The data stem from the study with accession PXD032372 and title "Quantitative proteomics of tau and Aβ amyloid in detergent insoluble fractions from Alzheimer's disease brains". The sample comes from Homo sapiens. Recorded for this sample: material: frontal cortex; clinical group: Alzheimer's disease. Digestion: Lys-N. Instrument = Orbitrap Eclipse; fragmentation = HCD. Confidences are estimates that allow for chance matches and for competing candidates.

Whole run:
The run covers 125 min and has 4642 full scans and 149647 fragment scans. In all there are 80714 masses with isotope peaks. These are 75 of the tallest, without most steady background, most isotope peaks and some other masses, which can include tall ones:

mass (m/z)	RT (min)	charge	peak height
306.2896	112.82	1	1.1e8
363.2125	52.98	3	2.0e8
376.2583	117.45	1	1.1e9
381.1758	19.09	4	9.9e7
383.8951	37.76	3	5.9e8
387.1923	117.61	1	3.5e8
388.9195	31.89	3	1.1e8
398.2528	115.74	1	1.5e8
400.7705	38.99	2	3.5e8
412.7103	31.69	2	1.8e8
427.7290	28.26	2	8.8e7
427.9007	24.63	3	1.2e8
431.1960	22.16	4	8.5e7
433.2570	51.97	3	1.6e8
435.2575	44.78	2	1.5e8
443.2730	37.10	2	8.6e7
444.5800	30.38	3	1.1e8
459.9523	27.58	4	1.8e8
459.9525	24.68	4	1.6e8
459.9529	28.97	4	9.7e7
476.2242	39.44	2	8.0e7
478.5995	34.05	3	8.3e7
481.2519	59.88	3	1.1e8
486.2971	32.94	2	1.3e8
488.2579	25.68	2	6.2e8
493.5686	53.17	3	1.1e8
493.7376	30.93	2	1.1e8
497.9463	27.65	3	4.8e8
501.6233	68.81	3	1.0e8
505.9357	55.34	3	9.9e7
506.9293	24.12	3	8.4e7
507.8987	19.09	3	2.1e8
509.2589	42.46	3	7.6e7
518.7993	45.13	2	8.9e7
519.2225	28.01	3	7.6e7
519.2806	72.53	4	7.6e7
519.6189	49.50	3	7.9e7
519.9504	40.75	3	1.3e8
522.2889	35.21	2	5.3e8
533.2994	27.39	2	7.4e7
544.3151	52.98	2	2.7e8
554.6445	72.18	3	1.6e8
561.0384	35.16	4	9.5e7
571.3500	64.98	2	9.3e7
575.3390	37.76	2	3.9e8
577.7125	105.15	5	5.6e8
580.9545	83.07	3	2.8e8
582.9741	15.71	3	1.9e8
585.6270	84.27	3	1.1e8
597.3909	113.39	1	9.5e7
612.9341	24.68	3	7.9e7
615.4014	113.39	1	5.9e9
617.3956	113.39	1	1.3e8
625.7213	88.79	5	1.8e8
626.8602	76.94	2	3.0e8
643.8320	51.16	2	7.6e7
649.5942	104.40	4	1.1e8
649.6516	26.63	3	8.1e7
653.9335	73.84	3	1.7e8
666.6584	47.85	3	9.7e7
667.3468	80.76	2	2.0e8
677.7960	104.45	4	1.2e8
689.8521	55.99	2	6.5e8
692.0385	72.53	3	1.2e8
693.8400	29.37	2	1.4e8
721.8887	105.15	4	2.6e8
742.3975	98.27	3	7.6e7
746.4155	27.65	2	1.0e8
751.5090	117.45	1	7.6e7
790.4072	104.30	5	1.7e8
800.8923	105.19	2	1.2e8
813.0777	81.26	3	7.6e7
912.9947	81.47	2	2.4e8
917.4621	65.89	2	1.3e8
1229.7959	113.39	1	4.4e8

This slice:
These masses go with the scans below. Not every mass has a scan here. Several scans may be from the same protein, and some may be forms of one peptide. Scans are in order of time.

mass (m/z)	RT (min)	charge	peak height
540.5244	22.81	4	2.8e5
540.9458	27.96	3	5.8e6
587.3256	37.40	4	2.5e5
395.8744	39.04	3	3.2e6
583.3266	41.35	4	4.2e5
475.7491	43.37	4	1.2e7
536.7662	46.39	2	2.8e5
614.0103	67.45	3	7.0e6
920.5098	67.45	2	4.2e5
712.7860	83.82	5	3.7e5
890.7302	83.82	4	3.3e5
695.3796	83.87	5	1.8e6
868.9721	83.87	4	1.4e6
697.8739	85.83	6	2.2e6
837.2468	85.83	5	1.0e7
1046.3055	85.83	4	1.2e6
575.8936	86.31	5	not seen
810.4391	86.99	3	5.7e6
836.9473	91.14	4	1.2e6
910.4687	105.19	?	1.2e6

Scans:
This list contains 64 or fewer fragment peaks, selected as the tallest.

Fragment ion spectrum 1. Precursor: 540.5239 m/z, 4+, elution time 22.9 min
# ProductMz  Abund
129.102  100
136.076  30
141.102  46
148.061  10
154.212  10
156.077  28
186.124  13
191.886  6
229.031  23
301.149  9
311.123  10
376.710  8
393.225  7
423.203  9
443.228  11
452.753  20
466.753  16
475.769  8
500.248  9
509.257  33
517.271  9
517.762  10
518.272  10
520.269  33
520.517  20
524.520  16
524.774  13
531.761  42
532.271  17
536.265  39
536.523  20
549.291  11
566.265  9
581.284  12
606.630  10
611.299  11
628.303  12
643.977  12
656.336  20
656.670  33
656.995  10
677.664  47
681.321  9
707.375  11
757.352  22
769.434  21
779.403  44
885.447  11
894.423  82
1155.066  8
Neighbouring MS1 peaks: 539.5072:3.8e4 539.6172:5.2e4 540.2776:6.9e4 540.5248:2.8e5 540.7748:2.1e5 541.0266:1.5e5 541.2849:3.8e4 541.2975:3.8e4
Peak identities:
| m/z | ion |
|---|---|
| 156.077 | y1 |
| 628.303 | y5 |
| 757.352 | y6 |
| 885.447 | y7 |
| 443.228 | y7++ |
| 549.291 | y9++ |
| 643.977 | y16+++ |
| 677.664 | y17+++ |
| 581.284 | b10++ |
| 536.265 | p-NH3++++ |
Best hit: KTVEM(+15.99)RDGEVIKESKQEH
Conf.: fairly high, 90%
Other candidates: -
Protein: Glial fibrillary acidic protein (GFAP, P14136)

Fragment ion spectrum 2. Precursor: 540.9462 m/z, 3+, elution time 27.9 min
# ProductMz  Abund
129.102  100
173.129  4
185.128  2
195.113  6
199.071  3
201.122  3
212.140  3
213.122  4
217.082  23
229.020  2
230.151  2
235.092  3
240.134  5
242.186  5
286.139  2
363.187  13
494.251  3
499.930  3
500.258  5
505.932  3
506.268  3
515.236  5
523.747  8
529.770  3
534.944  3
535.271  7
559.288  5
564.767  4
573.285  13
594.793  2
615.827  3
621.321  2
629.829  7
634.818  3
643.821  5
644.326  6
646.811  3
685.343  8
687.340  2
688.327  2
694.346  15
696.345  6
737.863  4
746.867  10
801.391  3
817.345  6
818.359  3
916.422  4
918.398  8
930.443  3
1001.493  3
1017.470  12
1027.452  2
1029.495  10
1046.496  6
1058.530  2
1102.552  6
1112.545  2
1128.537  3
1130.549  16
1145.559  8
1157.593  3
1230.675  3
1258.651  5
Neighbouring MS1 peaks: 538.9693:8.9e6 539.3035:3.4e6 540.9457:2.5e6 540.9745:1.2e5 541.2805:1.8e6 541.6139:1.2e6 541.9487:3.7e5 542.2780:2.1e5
Peak identities:
| m/z | ion |
|---|---|
| 235.092 | y2 |
| 363.187 | y3 |
| 646.811 | y11++ |
| 696.345 | y12++ |
| 746.867 | y13++ |
| 230.151 | b2 |
| 1046.496 | b9 |
| 523.747 | b9++ |
| 1145.559 | b10 |
| 573.285 | b10++ |
| 1258.651 | b11 |
| 629.829 | b11++ |
| 217.082 | y2-H2O |
| 687.340 | y12-H2O++ |
| 737.863 | y13-H2O++ |
| 212.140 | b2-H2O |
| 213.122 | b2-NH3 |
| 515.236 | b9-NH3++ |
| 1128.537 | b10-NH3 |
| 564.767 | b10-NH3++ |
| 621.321 | b11-NH3++ |
| 534.944 | p-H2O+++ |
| 535.271 | p-NH3+++ |
| 286.139 | internal GEV |
Best hit: KTVEMRDGEVIKES
Conf.: high, 99%
Other candidates: -
Protein: Glial fibrillary acidic protein (GFAP, P14136)

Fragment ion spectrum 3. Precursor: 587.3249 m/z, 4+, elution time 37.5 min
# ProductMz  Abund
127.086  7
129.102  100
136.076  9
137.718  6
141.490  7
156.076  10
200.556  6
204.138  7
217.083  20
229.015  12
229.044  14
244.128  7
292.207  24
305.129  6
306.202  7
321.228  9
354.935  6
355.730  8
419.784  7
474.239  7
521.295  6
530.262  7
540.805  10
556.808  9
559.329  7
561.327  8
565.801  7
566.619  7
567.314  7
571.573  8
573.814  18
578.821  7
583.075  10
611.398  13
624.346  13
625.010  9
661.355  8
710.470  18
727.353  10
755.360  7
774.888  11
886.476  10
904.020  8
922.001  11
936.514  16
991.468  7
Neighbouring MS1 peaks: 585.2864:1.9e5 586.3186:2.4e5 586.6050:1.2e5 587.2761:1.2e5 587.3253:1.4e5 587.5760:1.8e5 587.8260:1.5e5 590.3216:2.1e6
Peak identities:
| m/z | ion |
|---|---|
| 611.398 | b5 |
| 306.202 | b5++ |
| 710.470 | b6 |
| 419.784 | b7++ |
| 886.476 | b15++ |
| 624.346 | b16+++ |
| 217.083 | y2-H2O |
| 583.075 | p-NH3++++ |
Best hit: KRNIVVKTVEM(+15.99)RDGEVIKES
Conf.: fairly high, 90%
Other candidates: -
Protein: Glial fibrillary acidic protein (GFAP, P14136)

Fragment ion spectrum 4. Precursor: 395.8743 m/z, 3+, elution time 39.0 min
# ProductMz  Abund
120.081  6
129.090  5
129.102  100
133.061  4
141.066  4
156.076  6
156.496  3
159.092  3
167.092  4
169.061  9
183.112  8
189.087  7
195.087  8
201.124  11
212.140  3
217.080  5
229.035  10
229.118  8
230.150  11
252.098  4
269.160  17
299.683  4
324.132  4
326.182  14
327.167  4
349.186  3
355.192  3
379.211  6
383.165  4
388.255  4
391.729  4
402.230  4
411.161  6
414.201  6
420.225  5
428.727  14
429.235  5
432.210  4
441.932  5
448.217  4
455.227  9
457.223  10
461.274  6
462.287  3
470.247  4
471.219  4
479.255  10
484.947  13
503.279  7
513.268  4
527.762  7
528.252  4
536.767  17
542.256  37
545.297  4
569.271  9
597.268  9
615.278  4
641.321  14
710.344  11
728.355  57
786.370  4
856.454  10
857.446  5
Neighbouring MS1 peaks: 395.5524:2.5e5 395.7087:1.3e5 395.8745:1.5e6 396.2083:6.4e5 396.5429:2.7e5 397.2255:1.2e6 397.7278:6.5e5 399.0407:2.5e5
Peak identities:
| m/z | ion |
|---|---|
| 269.160 | y2 |
| 326.182 | y3 |
| 455.227 | y4 |
| 542.256 | y5 |
| 641.321 | y6 |
| 728.355 | y7 |
| 856.454 | y8 |
| 428.727 | y8++ |
| 479.255 | y9++ |
| 536.767 | y10++ |
| 229.118 | b2 |
| 545.297 | b5 |
| 527.762 | b10++ |
| 710.344 | y7-H2O |
| 470.247 | y9-H2O++ |
| 528.252 | y10-NH3++ |
| 201.124 | a2 |
| 167.092 | internal GH-CO |
| 189.087 | internal DT-CO |
| 195.087 | internal GH |
| 212.140 | internal TK-H2O |
| 217.080 | internal DT |
| 230.150 | internal TK |
| 324.132 | internal EGH |
| 411.161 | internal SEGH |
| 432.210 | internal DTKS |
Best hit: LDTKSVSEGHL
Conf.: high, 99%
Other candidates: -
Protein: Glial fibrillary acidic protein (GFAP, P14136)

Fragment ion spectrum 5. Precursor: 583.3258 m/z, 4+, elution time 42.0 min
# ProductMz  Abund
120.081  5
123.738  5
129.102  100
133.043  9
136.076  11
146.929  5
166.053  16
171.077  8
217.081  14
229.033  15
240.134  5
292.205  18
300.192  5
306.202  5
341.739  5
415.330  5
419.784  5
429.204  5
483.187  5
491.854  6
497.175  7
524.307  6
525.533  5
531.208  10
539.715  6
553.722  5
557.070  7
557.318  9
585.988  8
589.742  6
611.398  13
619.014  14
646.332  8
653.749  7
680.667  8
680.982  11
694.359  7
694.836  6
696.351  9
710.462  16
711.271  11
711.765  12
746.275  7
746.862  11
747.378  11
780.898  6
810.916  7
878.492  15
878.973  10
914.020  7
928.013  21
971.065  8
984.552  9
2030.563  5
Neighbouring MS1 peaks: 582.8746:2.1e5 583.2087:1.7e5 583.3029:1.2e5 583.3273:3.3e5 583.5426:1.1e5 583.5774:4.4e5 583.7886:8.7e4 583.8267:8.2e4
Compared with scan 3, this peptide measures about 16.00 Da lighter. The peaks in common include scan 3's b5, b5++, b6 and b7++. Shifted by that mass, divided by the ion's charge: that scan's b15++ to 878.492, b16+++ to 619.014.
Peak identities:
| m/z | ion |
|---|---|
| 696.351 | y12++ |
| 746.862 | y13++ |
| 810.916 | y14++ |
| 611.398 | b5 |
| 306.202 | b5++ |
| 710.462 | b6 |
| 419.784 | b7++ |
| 878.492 | b15++ |
| 585.988 | b15+++ |
| 928.013 | b16++ |
| 619.014 | b16+++ |
| 984.552 | b17++ |
| 217.081 | y2-H2O |
Best hit: KRNIVVKTVEMRDGEVIKES
Conf.: fairly high, 90%
Other candidates: -
Protein: Glial fibrillary acidic protein (GFAP, P14136)

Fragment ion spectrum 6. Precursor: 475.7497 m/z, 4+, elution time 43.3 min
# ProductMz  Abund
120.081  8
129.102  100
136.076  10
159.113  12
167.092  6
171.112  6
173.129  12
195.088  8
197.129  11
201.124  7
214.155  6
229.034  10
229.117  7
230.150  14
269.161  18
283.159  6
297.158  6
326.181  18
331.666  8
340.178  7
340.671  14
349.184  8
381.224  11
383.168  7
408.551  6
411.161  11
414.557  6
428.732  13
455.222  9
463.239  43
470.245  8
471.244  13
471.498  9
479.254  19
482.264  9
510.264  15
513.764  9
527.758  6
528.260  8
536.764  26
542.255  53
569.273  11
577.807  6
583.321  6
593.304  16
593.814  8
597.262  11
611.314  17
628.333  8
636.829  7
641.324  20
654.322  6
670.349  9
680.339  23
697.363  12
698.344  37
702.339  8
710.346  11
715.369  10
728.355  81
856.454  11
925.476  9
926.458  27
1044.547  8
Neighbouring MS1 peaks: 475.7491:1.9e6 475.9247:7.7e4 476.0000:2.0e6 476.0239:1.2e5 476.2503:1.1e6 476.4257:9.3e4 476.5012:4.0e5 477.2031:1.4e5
Compared with scan 4, the neutral mass is about 714.37 Da heavier. Recurring here: that scan's y4, y5, y6, y7, y8, y8++, y9++ and y10++.
Peak identities:
| m/z | ion |
|---|---|
| 269.161 | y2 |
| 326.181 | y3 |
| 455.222 | y4 |
| 542.255 | y5 |
| 641.324 | y6 |
| 728.355 | y7 |
| 856.454 | y8 |
| 428.732 | y8++ |
| 479.254 | y9++ |
| 536.764 | y10++ |
| 593.304 | y11++ |
| 636.829 | y12++ |
| 628.333 | b5 |
| 715.369 | b6 |
| 1044.547 | b9 |
| 710.346 | y7-H2O |
| 470.245 | y9-H2O++ |
| 527.758 | y10-H2O++ |
| 528.260 | y10-NH3++ |
| 381.224 | b3-NH3 |
| 510.264 | b4-NH3 |
| 611.314 | b5-NH3 |
| 697.363 | b6-H2O |
| 698.344 | b6-NH3 |
| 349.184 | b6-H2O++ |
| 925.476 | b8-H2O |
| 926.458 | b8-NH3 |
| 463.239 | b8-H2O++ |
| 513.764 | b9-H2O++ |
| 577.807 | b10-H2O++ |
| 214.155 | a2 |
| 471.244 | p-H2O++++ |
| 471.498 | p-NH3++++ |
| 167.092 | internal GH-CO |
| 173.129 | internal SL-CO |
| 195.088 | internal GH |
| 201.124 | internal SL |
| 229.117 | internal LD |
| 230.150 | internal TK |
| 411.161 | internal SEGH |
Best hit: QIRETSLDTKSVSEGHL
Conf.: high, 99%
Other candidates: -
Protein: Glial fibrillary acidic protein (GFAP, P14136)

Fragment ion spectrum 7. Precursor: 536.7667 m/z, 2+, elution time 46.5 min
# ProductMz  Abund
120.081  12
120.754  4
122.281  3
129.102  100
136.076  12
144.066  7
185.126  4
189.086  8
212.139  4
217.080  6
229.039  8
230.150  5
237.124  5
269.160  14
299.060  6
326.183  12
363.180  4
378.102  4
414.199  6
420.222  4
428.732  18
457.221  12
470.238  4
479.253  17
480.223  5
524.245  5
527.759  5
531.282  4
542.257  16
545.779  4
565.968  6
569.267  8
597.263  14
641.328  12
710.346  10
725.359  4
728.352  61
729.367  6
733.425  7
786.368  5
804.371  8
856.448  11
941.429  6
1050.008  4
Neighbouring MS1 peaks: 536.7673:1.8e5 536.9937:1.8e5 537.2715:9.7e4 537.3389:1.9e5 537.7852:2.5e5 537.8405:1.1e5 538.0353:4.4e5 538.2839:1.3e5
Relative to scan 4, this peptide measures about 113.08 Da lighter. Shared peaks include scan 4's y2, y3, y5, y6, y7, y8, y8++ and y9++.
Peak identities:
| m/z | ion |
|---|---|
| 269.160 | y2 |
| 326.183 | y3 |
| 542.257 | y5 |
| 641.328 | y6 |
| 728.352 | y7 |
| 856.448 | y8 |
| 428.732 | y8++ |
| 479.253 | y9++ |
| 217.080 | b2 |
| 531.282 | b5 |
| 804.371 | b8 |
| 941.429 | b9 |
| 524.245 | y5-H2O |
| 710.346 | y7-H2O |
| 420.222 | y8-NH3++ |
| 414.199 | b4-H2O |
| 786.368 | b8-H2O |
| 189.086 | a2 |
| 527.759 | p-H2O++ |
| 212.139 | internal TK-H2O |
| 230.150 | internal TK |
Best hit: DTKSVSEGHL
Conf.: high, 99%
Other candidates: -
Protein: Glial fibrillary acidic protein (GFAP, P14136)

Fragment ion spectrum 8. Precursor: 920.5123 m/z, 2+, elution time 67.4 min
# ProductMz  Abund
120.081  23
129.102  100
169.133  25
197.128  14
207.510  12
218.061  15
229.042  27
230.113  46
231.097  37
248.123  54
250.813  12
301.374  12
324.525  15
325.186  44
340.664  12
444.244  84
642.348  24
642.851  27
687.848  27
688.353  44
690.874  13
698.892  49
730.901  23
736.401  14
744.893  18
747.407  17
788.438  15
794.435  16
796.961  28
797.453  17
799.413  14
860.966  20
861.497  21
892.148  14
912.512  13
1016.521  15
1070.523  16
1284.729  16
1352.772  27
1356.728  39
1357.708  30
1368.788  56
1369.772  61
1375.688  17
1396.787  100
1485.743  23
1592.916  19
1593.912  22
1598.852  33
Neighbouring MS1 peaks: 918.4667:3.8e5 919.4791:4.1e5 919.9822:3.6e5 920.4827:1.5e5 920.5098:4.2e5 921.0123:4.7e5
Peak identities:
| m/z | ion |
|---|---|
| 248.123 | y2 |
| 444.244 | y4 |
| 1356.728 | y12 |
| 1485.743 | y13 |
| 1598.852 | y14 |
| 799.413 | b7 |
| 642.348 | b11++ |
| 1396.787 | b12 |
| 698.892 | b12++ |
| 747.407 | b13++ |
| 1592.916 | b14 |
| 796.961 | b14++ |
| 860.966 | b15++ |
| 230.113 | y2-H2O |
| 231.097 | y2-NH3 |
| 788.438 | b14-NH3++ |
| 1368.788 | a12 |
| 169.133 | internal PV-CO |
| 197.128 | internal PV |
| 325.186 | internal PVQ |
| 642.851 | b11++ iso1 |
| 1593.912 | b14 iso1 |
Best hit: KLLEGEENRITIPVQT
Conf.: high, 99%
Other candidates: -
Protein: Glial fibrillary acidic protein (GFAP, P14136)

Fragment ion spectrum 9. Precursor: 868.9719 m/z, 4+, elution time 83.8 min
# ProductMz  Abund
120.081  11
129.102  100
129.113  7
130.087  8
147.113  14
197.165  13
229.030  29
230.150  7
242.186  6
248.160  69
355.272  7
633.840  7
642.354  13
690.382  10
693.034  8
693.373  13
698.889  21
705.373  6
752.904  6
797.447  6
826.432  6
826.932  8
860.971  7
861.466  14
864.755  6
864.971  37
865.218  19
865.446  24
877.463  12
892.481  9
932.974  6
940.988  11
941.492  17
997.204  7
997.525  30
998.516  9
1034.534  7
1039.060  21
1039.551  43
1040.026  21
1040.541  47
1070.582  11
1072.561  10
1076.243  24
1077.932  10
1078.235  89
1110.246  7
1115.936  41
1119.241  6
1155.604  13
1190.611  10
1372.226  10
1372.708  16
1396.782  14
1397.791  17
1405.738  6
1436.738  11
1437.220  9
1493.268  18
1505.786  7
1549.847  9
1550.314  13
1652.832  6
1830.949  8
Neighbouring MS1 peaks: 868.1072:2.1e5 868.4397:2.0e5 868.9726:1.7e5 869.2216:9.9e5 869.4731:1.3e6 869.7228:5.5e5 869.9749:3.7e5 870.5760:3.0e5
Compared with scan 8, the neutral mass is about 1632.85 Da heavier. Shared peaks include scan 8's b11++, b12, b12++ and b15++.
Peak identities:
| m/z | ion |
|---|---|
| 147.113 | y1 |
| 248.160 | y2 |
| 752.904 | y13++ |
| 826.432 | y14++ |
| 940.988 | y16++ |
| 1039.060 | y18++ |
| 693.034 | y18+++ |
| 997.204 | y26+++ |
| 242.186 | b2 |
| 355.272 | b3 |
| 642.354 | b11++ |
| 1396.782 | b12 |
| 698.889 | b12++ |
| 860.971 | b15++ |
| 129.102 | y1-H2O |
| 130.087 | y1-NH3 |
| 230.150 | y2-H2O |
| 633.840 | b11-NH3++ |
| 690.382 | b12-NH3++ |
| 120.081 | imm. F |
| 129.113 | imm. R |
| 693.373 | y18+++ iso1 |
| 826.932 | y14++ iso1 |
| 861.466 | b15++ iso1 |
| 941.492 | y16++ iso1 |
| 1397.791 | b12 iso1 |
Best hit: KLLEGEENRITIPVQTFSNLQIRETSLDTK
Conf.: fairly high, 90%
Other candidates: -
Protein: Glial fibrillary acidic protein (GFAP, P14136)

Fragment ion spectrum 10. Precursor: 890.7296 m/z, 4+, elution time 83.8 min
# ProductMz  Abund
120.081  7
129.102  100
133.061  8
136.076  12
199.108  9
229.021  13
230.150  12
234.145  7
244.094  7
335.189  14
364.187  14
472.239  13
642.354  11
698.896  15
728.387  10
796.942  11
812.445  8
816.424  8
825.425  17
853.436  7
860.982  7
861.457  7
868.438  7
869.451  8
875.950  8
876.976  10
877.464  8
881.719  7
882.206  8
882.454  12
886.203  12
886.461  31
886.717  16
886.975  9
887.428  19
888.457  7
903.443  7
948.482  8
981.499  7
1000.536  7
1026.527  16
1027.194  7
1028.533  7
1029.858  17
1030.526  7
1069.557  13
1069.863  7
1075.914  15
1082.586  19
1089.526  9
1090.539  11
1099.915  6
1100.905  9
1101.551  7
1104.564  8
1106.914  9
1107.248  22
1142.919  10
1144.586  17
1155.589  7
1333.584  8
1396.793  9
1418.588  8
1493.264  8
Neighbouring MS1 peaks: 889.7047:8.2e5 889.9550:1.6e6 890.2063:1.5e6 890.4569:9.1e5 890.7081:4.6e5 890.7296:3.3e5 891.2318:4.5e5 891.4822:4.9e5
Compared with scan 9, the neutral mass is about 87.03 Da heavier. The peaks in common include that scan's b11++, b12, b12++ and b15++. Moved by the same mass, divided by the ion's charge: scan 9's y1 to 234.145 (y2 here), y2 to 335.189 (y3 here), y18++ to 1082.586 (y19++ here).
Peak identities:
| m/z | ion |
|---|---|
| 234.145 | y2 |
| 335.189 | y3 |
| 1082.586 | y19++ |
| 1106.914 | y29+++ |
| 1144.586 | y30+++ |
| 1069.557 | b9 |
| 642.354 | b11++ |
| 1396.793 | b12 |
| 698.896 | b12++ |
| 796.942 | b14++ |
| 860.982 | b15++ |
| 1075.914 | b28+++ |
| 886.461 | p-NH3++++ |
| 120.081 | imm. F |
| 886.717 | p-NH3++++ iso1 |
| 886.975 | p-NH3++++ iso2 |
| 1107.248 | y29+++ iso1 |
Best hit: KLLEGEENRITIPVQTFSNLQIRETSLDTKS
Conf.: fairly high, 90%
Other candidates: -
Protein: Glial fibrillary acidic protein (GFAP, P14136)

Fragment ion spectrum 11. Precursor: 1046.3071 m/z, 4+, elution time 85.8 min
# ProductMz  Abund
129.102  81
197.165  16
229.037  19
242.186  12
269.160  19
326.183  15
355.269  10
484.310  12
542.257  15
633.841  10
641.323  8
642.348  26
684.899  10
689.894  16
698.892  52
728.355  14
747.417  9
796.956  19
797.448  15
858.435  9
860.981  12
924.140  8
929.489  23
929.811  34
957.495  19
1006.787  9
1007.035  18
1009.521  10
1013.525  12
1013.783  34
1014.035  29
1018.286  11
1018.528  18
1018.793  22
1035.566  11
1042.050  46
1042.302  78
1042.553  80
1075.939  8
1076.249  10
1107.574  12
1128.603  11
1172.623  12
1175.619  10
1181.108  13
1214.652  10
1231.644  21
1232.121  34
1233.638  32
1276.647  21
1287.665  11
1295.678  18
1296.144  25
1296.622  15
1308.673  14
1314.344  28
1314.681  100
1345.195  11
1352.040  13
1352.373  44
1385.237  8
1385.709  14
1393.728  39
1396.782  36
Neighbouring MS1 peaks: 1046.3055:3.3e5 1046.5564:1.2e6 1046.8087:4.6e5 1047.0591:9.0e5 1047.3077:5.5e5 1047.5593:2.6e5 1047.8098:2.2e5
Against scan 10, this peptide measures about 622.31 Da heavier. Shared peaks include that scan's b11++, b12, b12++, b14++ and b15++. Moved by the same mass, divided by the ion's charge: scan 10's y3 to 957.495 (y9 here), y19++ to 1393.728 (y25++ here), y29+++ to 1314.344 (y35+++ here), y30+++ to 1352.040 (y36+++ here).
Peak identities:
| m/z | ion |
|---|---|
| 269.160 | y2 |
| 326.183 | y3 |
| 542.257 | y5 |
| 641.323 | y6 |
| 728.355 | y7 |
| 957.495 | y9 |
| 1007.035 | y18++ |
| 1107.574 | y20++ |
| 1181.108 | y21++ |
| 1231.644 | y22++ |
| 1295.678 | y23++ |
| 1345.195 | y24++ |
| 1393.728 | y25++ |
| 929.489 | y25+++ |
| 1128.603 | y30+++ |
| 1233.638 | y33+++ |
| 1276.647 | y34+++ |
| 1314.344 | y35+++ |
| 1352.040 | y36+++ |
| 242.186 | b2 |
| 355.269 | b3 |
| 484.310 | b4 |
| 642.348 | b11++ |
| 1396.782 | b12 |
| 698.892 | b12++ |
| 747.417 | b13++ |
| 796.956 | b14++ |
| 860.981 | b15++ |
| 633.841 | b11-NH3++ |
| 689.894 | b12-H2O++ |
| 1042.050 | p-NH3++++ |
| 1042.302 | p-NH3++++ iso1 |
| 1042.553 | p-NH3++++ iso2 |
| 1314.681 | y35+++ iso1 |
| 1352.373 | y36+++ iso1 |
Best hit: KLLEGEENRITIPVQTFSNLQIRETSLDTKSVSEGHL
Conf.: high, 99%
Other candidates: -
Protein: Glial fibrillary acidic protein (GFAP, P14136)

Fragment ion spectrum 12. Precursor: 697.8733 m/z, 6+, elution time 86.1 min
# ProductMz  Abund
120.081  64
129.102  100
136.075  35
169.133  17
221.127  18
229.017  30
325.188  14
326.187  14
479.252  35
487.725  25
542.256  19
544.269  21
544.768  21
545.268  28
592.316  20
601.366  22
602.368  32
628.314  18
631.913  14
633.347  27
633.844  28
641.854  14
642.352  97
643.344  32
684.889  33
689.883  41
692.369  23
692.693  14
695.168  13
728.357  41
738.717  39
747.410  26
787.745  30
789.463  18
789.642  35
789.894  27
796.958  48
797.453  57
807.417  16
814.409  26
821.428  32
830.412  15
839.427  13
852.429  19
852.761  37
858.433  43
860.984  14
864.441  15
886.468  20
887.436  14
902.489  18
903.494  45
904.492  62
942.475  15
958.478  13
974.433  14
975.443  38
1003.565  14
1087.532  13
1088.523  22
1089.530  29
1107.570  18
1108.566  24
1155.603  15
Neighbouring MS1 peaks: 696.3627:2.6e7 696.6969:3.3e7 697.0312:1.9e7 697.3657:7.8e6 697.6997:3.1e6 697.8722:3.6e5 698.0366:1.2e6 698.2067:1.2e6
Same neutral mass as scan 11, at another charge and at about the same time. The peaks in common include that scan's b11++, b13++, b14++, b15++, y3, y5, y7 and y20++.
Peak identities:
| m/z | ion |
|---|---|
| 326.187 | y3 |
| 542.256 | y5 |
| 728.357 | y7 |
| 479.252 | y9++ |
| 886.468 | y16++ |
| 1107.570 | y20++ |
| 738.717 | y20+++ |
| 787.745 | y21+++ |
| 821.428 | y22+++ |
| 642.352 | b11++ |
| 747.410 | b13++ |
| 796.958 | b14++ |
| 860.984 | b15++ |
| 839.427 | y8-NH3 |
| 628.314 | y12-NH3++ |
| 169.133 | b3-H2O++ |
| 633.347 | b11-H2O++ |
| 633.844 | b11-NH3++ |
| 689.883 | b12-H2O++ |
| 902.489 | b16-H2O++ |
| 325.188 | internal PVQ |
| 120.081 | imm. F |
| 797.453 | b14++ iso1 |
Best hit: KLLEGEENRITIPVQTFSNLQIRETSLDTKSVSEGHL
Conf.: fairly high, 90%
Other candidates: -
Protein: Glial fibrillary acidic protein (GFAP, P14136)

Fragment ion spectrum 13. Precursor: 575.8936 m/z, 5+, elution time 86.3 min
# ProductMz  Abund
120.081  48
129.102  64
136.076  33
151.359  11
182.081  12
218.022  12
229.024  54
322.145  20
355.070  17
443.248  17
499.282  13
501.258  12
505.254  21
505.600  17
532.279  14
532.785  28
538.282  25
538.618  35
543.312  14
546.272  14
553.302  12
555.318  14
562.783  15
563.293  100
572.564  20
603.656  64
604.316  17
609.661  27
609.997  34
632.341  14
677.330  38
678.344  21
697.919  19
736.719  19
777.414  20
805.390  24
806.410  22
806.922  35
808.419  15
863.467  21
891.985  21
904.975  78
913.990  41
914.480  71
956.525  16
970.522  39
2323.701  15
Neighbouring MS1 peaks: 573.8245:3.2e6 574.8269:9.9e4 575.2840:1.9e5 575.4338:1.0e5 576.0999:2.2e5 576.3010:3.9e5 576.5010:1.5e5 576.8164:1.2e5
Peak identities:
| m/z | ion |
|---|---|
| 182.081 | y1 |
| 563.293 | y4 |
| 677.330 | y5 |
| 805.390 | y6 |
| 632.341 | y10++ |
| 443.248 | b8++ |
| 505.254 | b13+++ |
| 806.922 | b14++ |
| 538.282 | b14+++ |
| 863.467 | b15++ |
| 913.990 | b16++ |
| 609.661 | b16+++ |
| 970.522 | b17++ |
| 546.272 | y4-NH3 |
| 904.975 | b16-H2O++ |
| 136.076 | imm. Y |
| 538.618 | b14+++ iso1 |
| 609.997 | b16+++ iso1 |
Best hit: KRAGELTEDEVERVITIMQNPRQY
Conf.: fairly high, 90%
Other candidates: -
Protein: Small ribosomal subunit protein uS13 (RPS18, P62269)

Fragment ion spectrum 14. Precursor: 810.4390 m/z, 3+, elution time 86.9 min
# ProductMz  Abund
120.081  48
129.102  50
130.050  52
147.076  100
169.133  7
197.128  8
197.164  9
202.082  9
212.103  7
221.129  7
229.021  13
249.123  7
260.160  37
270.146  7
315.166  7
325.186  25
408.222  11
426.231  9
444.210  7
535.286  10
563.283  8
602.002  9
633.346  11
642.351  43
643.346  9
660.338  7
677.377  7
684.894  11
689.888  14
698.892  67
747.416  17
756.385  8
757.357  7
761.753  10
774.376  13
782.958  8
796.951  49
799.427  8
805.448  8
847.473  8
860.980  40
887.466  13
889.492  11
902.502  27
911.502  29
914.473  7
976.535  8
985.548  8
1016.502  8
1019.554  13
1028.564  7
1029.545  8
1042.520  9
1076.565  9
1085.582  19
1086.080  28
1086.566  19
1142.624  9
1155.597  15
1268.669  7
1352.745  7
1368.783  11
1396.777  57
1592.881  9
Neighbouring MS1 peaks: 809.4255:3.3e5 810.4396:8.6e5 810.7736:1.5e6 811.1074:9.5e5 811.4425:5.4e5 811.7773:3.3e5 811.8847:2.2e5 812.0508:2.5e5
Relative to scan 8, this peptide measures about 589.29 Da heavier. Recurring here: that scan's b7, b11++, b12, b12++, b13++, b14++ and b15++.
Peak identities:
| m/z | ion |
|---|---|
| 147.076 | y1 |
| 260.160 | y2 |
| 799.427 | b7 |
| 535.286 | b9++ |
| 642.351 | b11++ |
| 1396.777 | b12 |
| 698.892 | b12++ |
| 747.416 | b13++ |
| 1592.881 | b14 |
| 796.951 | b14++ |
| 860.980 | b15++ |
| 911.502 | b16++ |
| 1028.564 | b18++ |
| 1085.582 | b19++ |
| 130.050 | y1-NH3 |
| 444.210 | y4-NH3 |
| 1016.502 | y9-NH3 |
| 169.133 | b3-H2O++ |
| 633.346 | b11-H2O++ |
| 689.888 | b12-H2O++ |
| 902.502 | b16-H2O++ |
| 976.535 | b17-NH3++ |
| 1019.554 | b18-H2O++ |
| 1076.565 | b19-H2O++ |
| 1368.783 | a12 |
| 197.128 | internal PV |
| 202.082 | internal SN |
| 221.129 | internal TF-CO |
| 249.123 | internal TF |
| 315.166 | internal SNL |
| 325.186 | internal PVQ |
| 426.231 | internal PVQT |
| 660.338 | internal PVQTFS |
| 120.081 | imm. F |
| 1086.080 | b19++ iso1 |
Best hit: KLLEGEENRITIPVQTFSNLQ
Conf.: high, 99%
Other candidates: -
Protein: Glial fibrillary acidic protein (GFAP, P14136)

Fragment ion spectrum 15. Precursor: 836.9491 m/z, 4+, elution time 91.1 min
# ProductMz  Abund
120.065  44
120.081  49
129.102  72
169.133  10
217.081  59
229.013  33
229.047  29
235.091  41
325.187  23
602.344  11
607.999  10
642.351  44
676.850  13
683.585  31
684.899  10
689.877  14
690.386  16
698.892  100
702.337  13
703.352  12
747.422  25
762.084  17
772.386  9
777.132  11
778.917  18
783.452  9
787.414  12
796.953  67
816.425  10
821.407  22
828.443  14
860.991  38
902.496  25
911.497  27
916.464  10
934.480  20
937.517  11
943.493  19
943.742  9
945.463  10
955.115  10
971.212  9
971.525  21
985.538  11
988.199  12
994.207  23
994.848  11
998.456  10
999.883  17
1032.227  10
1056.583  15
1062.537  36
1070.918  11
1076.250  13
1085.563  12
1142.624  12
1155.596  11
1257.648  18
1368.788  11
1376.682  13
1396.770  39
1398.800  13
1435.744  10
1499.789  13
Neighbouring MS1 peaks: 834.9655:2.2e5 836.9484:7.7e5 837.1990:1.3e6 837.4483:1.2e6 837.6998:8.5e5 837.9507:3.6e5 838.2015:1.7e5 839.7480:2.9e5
Compared with scan 9, the neutral mass is about 128.09 Da lighter. The peaks in common include that scan's b11++, b12, b12++ and b15++. Shifted by that mass: scan 9's y2 to 120.065 (y1 here).
Peak identities:
| m/z | ion |
|---|---|
| 120.065 | y1 |
| 235.091 | y2 |
| 821.407 | y7 |
| 934.480 | y8 |
| 1062.537 | y9 |
| 1376.682 | y12 |
| 642.351 | b11++ |
| 1396.770 | b12 |
| 698.892 | b12++ |
| 747.422 | b13++ |
| 796.953 | b14++ |
| 860.991 | b15++ |
| 911.497 | b16++ |
| 607.999 | b16+++ |
| 1085.563 | b19++ |
| 999.883 | b26+++ |
| 217.081 | y2-H2O |
| 916.464 | y8-H2O |
| 169.133 | b3-H2O++ |
| 689.877 | b12-H2O++ |
| 690.386 | b12-NH3++ |
| 902.496 | b16-H2O++ |
| 1368.788 | a12 |
| 325.187 | internal PVQ |
| 120.081 | imm. F |
Best hit: KLLEGEENRITIPVQTFSNLQIRETSLDT
Conf.: high, 99%
Other candidates: -
Protein: Glial fibrillary acidic protein (GFAP, P14136)

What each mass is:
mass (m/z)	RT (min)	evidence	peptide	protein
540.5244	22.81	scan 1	KTVEM(+15.99)RDGEVIKESKQEH	GFAP
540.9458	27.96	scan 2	KTVEMRDGEVIKES	GFAP
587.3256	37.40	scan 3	KRNIVVKTVEM(+15.99)RDGEVIKES	GFAP
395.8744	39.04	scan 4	LDTKSVSEGHL	GFAP
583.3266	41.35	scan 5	KRNIVVKTVEMRDGEVIKES	GFAP
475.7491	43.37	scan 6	QIRETSLDTKSVSEGHL	GFAP
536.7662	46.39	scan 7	DTKSVSEGHL	GFAP
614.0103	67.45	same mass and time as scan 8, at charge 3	KLLEGEENRITIPVQT	GFAP
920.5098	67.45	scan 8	KLLEGEENRITIPVQT	GFAP
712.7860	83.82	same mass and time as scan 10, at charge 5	KLLEGEENRITIPVQTFSNLQIRETSLDTKS	GFAP
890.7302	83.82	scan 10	KLLEGEENRITIPVQTFSNLQIRETSLDTKS	GFAP
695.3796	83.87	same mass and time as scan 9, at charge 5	KLLEGEENRITIPVQTFSNLQIRETSLDTK	GFAP
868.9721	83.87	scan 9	KLLEGEENRITIPVQTFSNLQIRETSLDTK	GFAP
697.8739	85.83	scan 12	KLLEGEENRITIPVQTFSNLQIRETSLDTKSVSEGHL	GFAP
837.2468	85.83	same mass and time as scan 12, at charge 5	KLLEGEENRITIPVQTFSNLQIRETSLDTKSVSEGHL	GFAP
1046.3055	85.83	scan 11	KLLEGEENRITIPVQTFSNLQIRETSLDTKSVSEGHL	GFAP
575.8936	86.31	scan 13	KRAGELTEDEVERVITIMQNPRQY	RPS18
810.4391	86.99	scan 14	KLLEGEENRITIPVQTFSNLQ	GFAP
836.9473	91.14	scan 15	KLLEGEENRITIPVQTFSNLQIRETSLDT	GFAP
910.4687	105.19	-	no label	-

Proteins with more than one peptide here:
- Scans 1, 2, 3, 4, 5, 6, 7, 8, 9, 10, 11, 12, 14 and 15: 12 peptides of Glial fibrillary acidic protein (GFAP, P14136). These scans cover residues 368-428 of its 432 residues.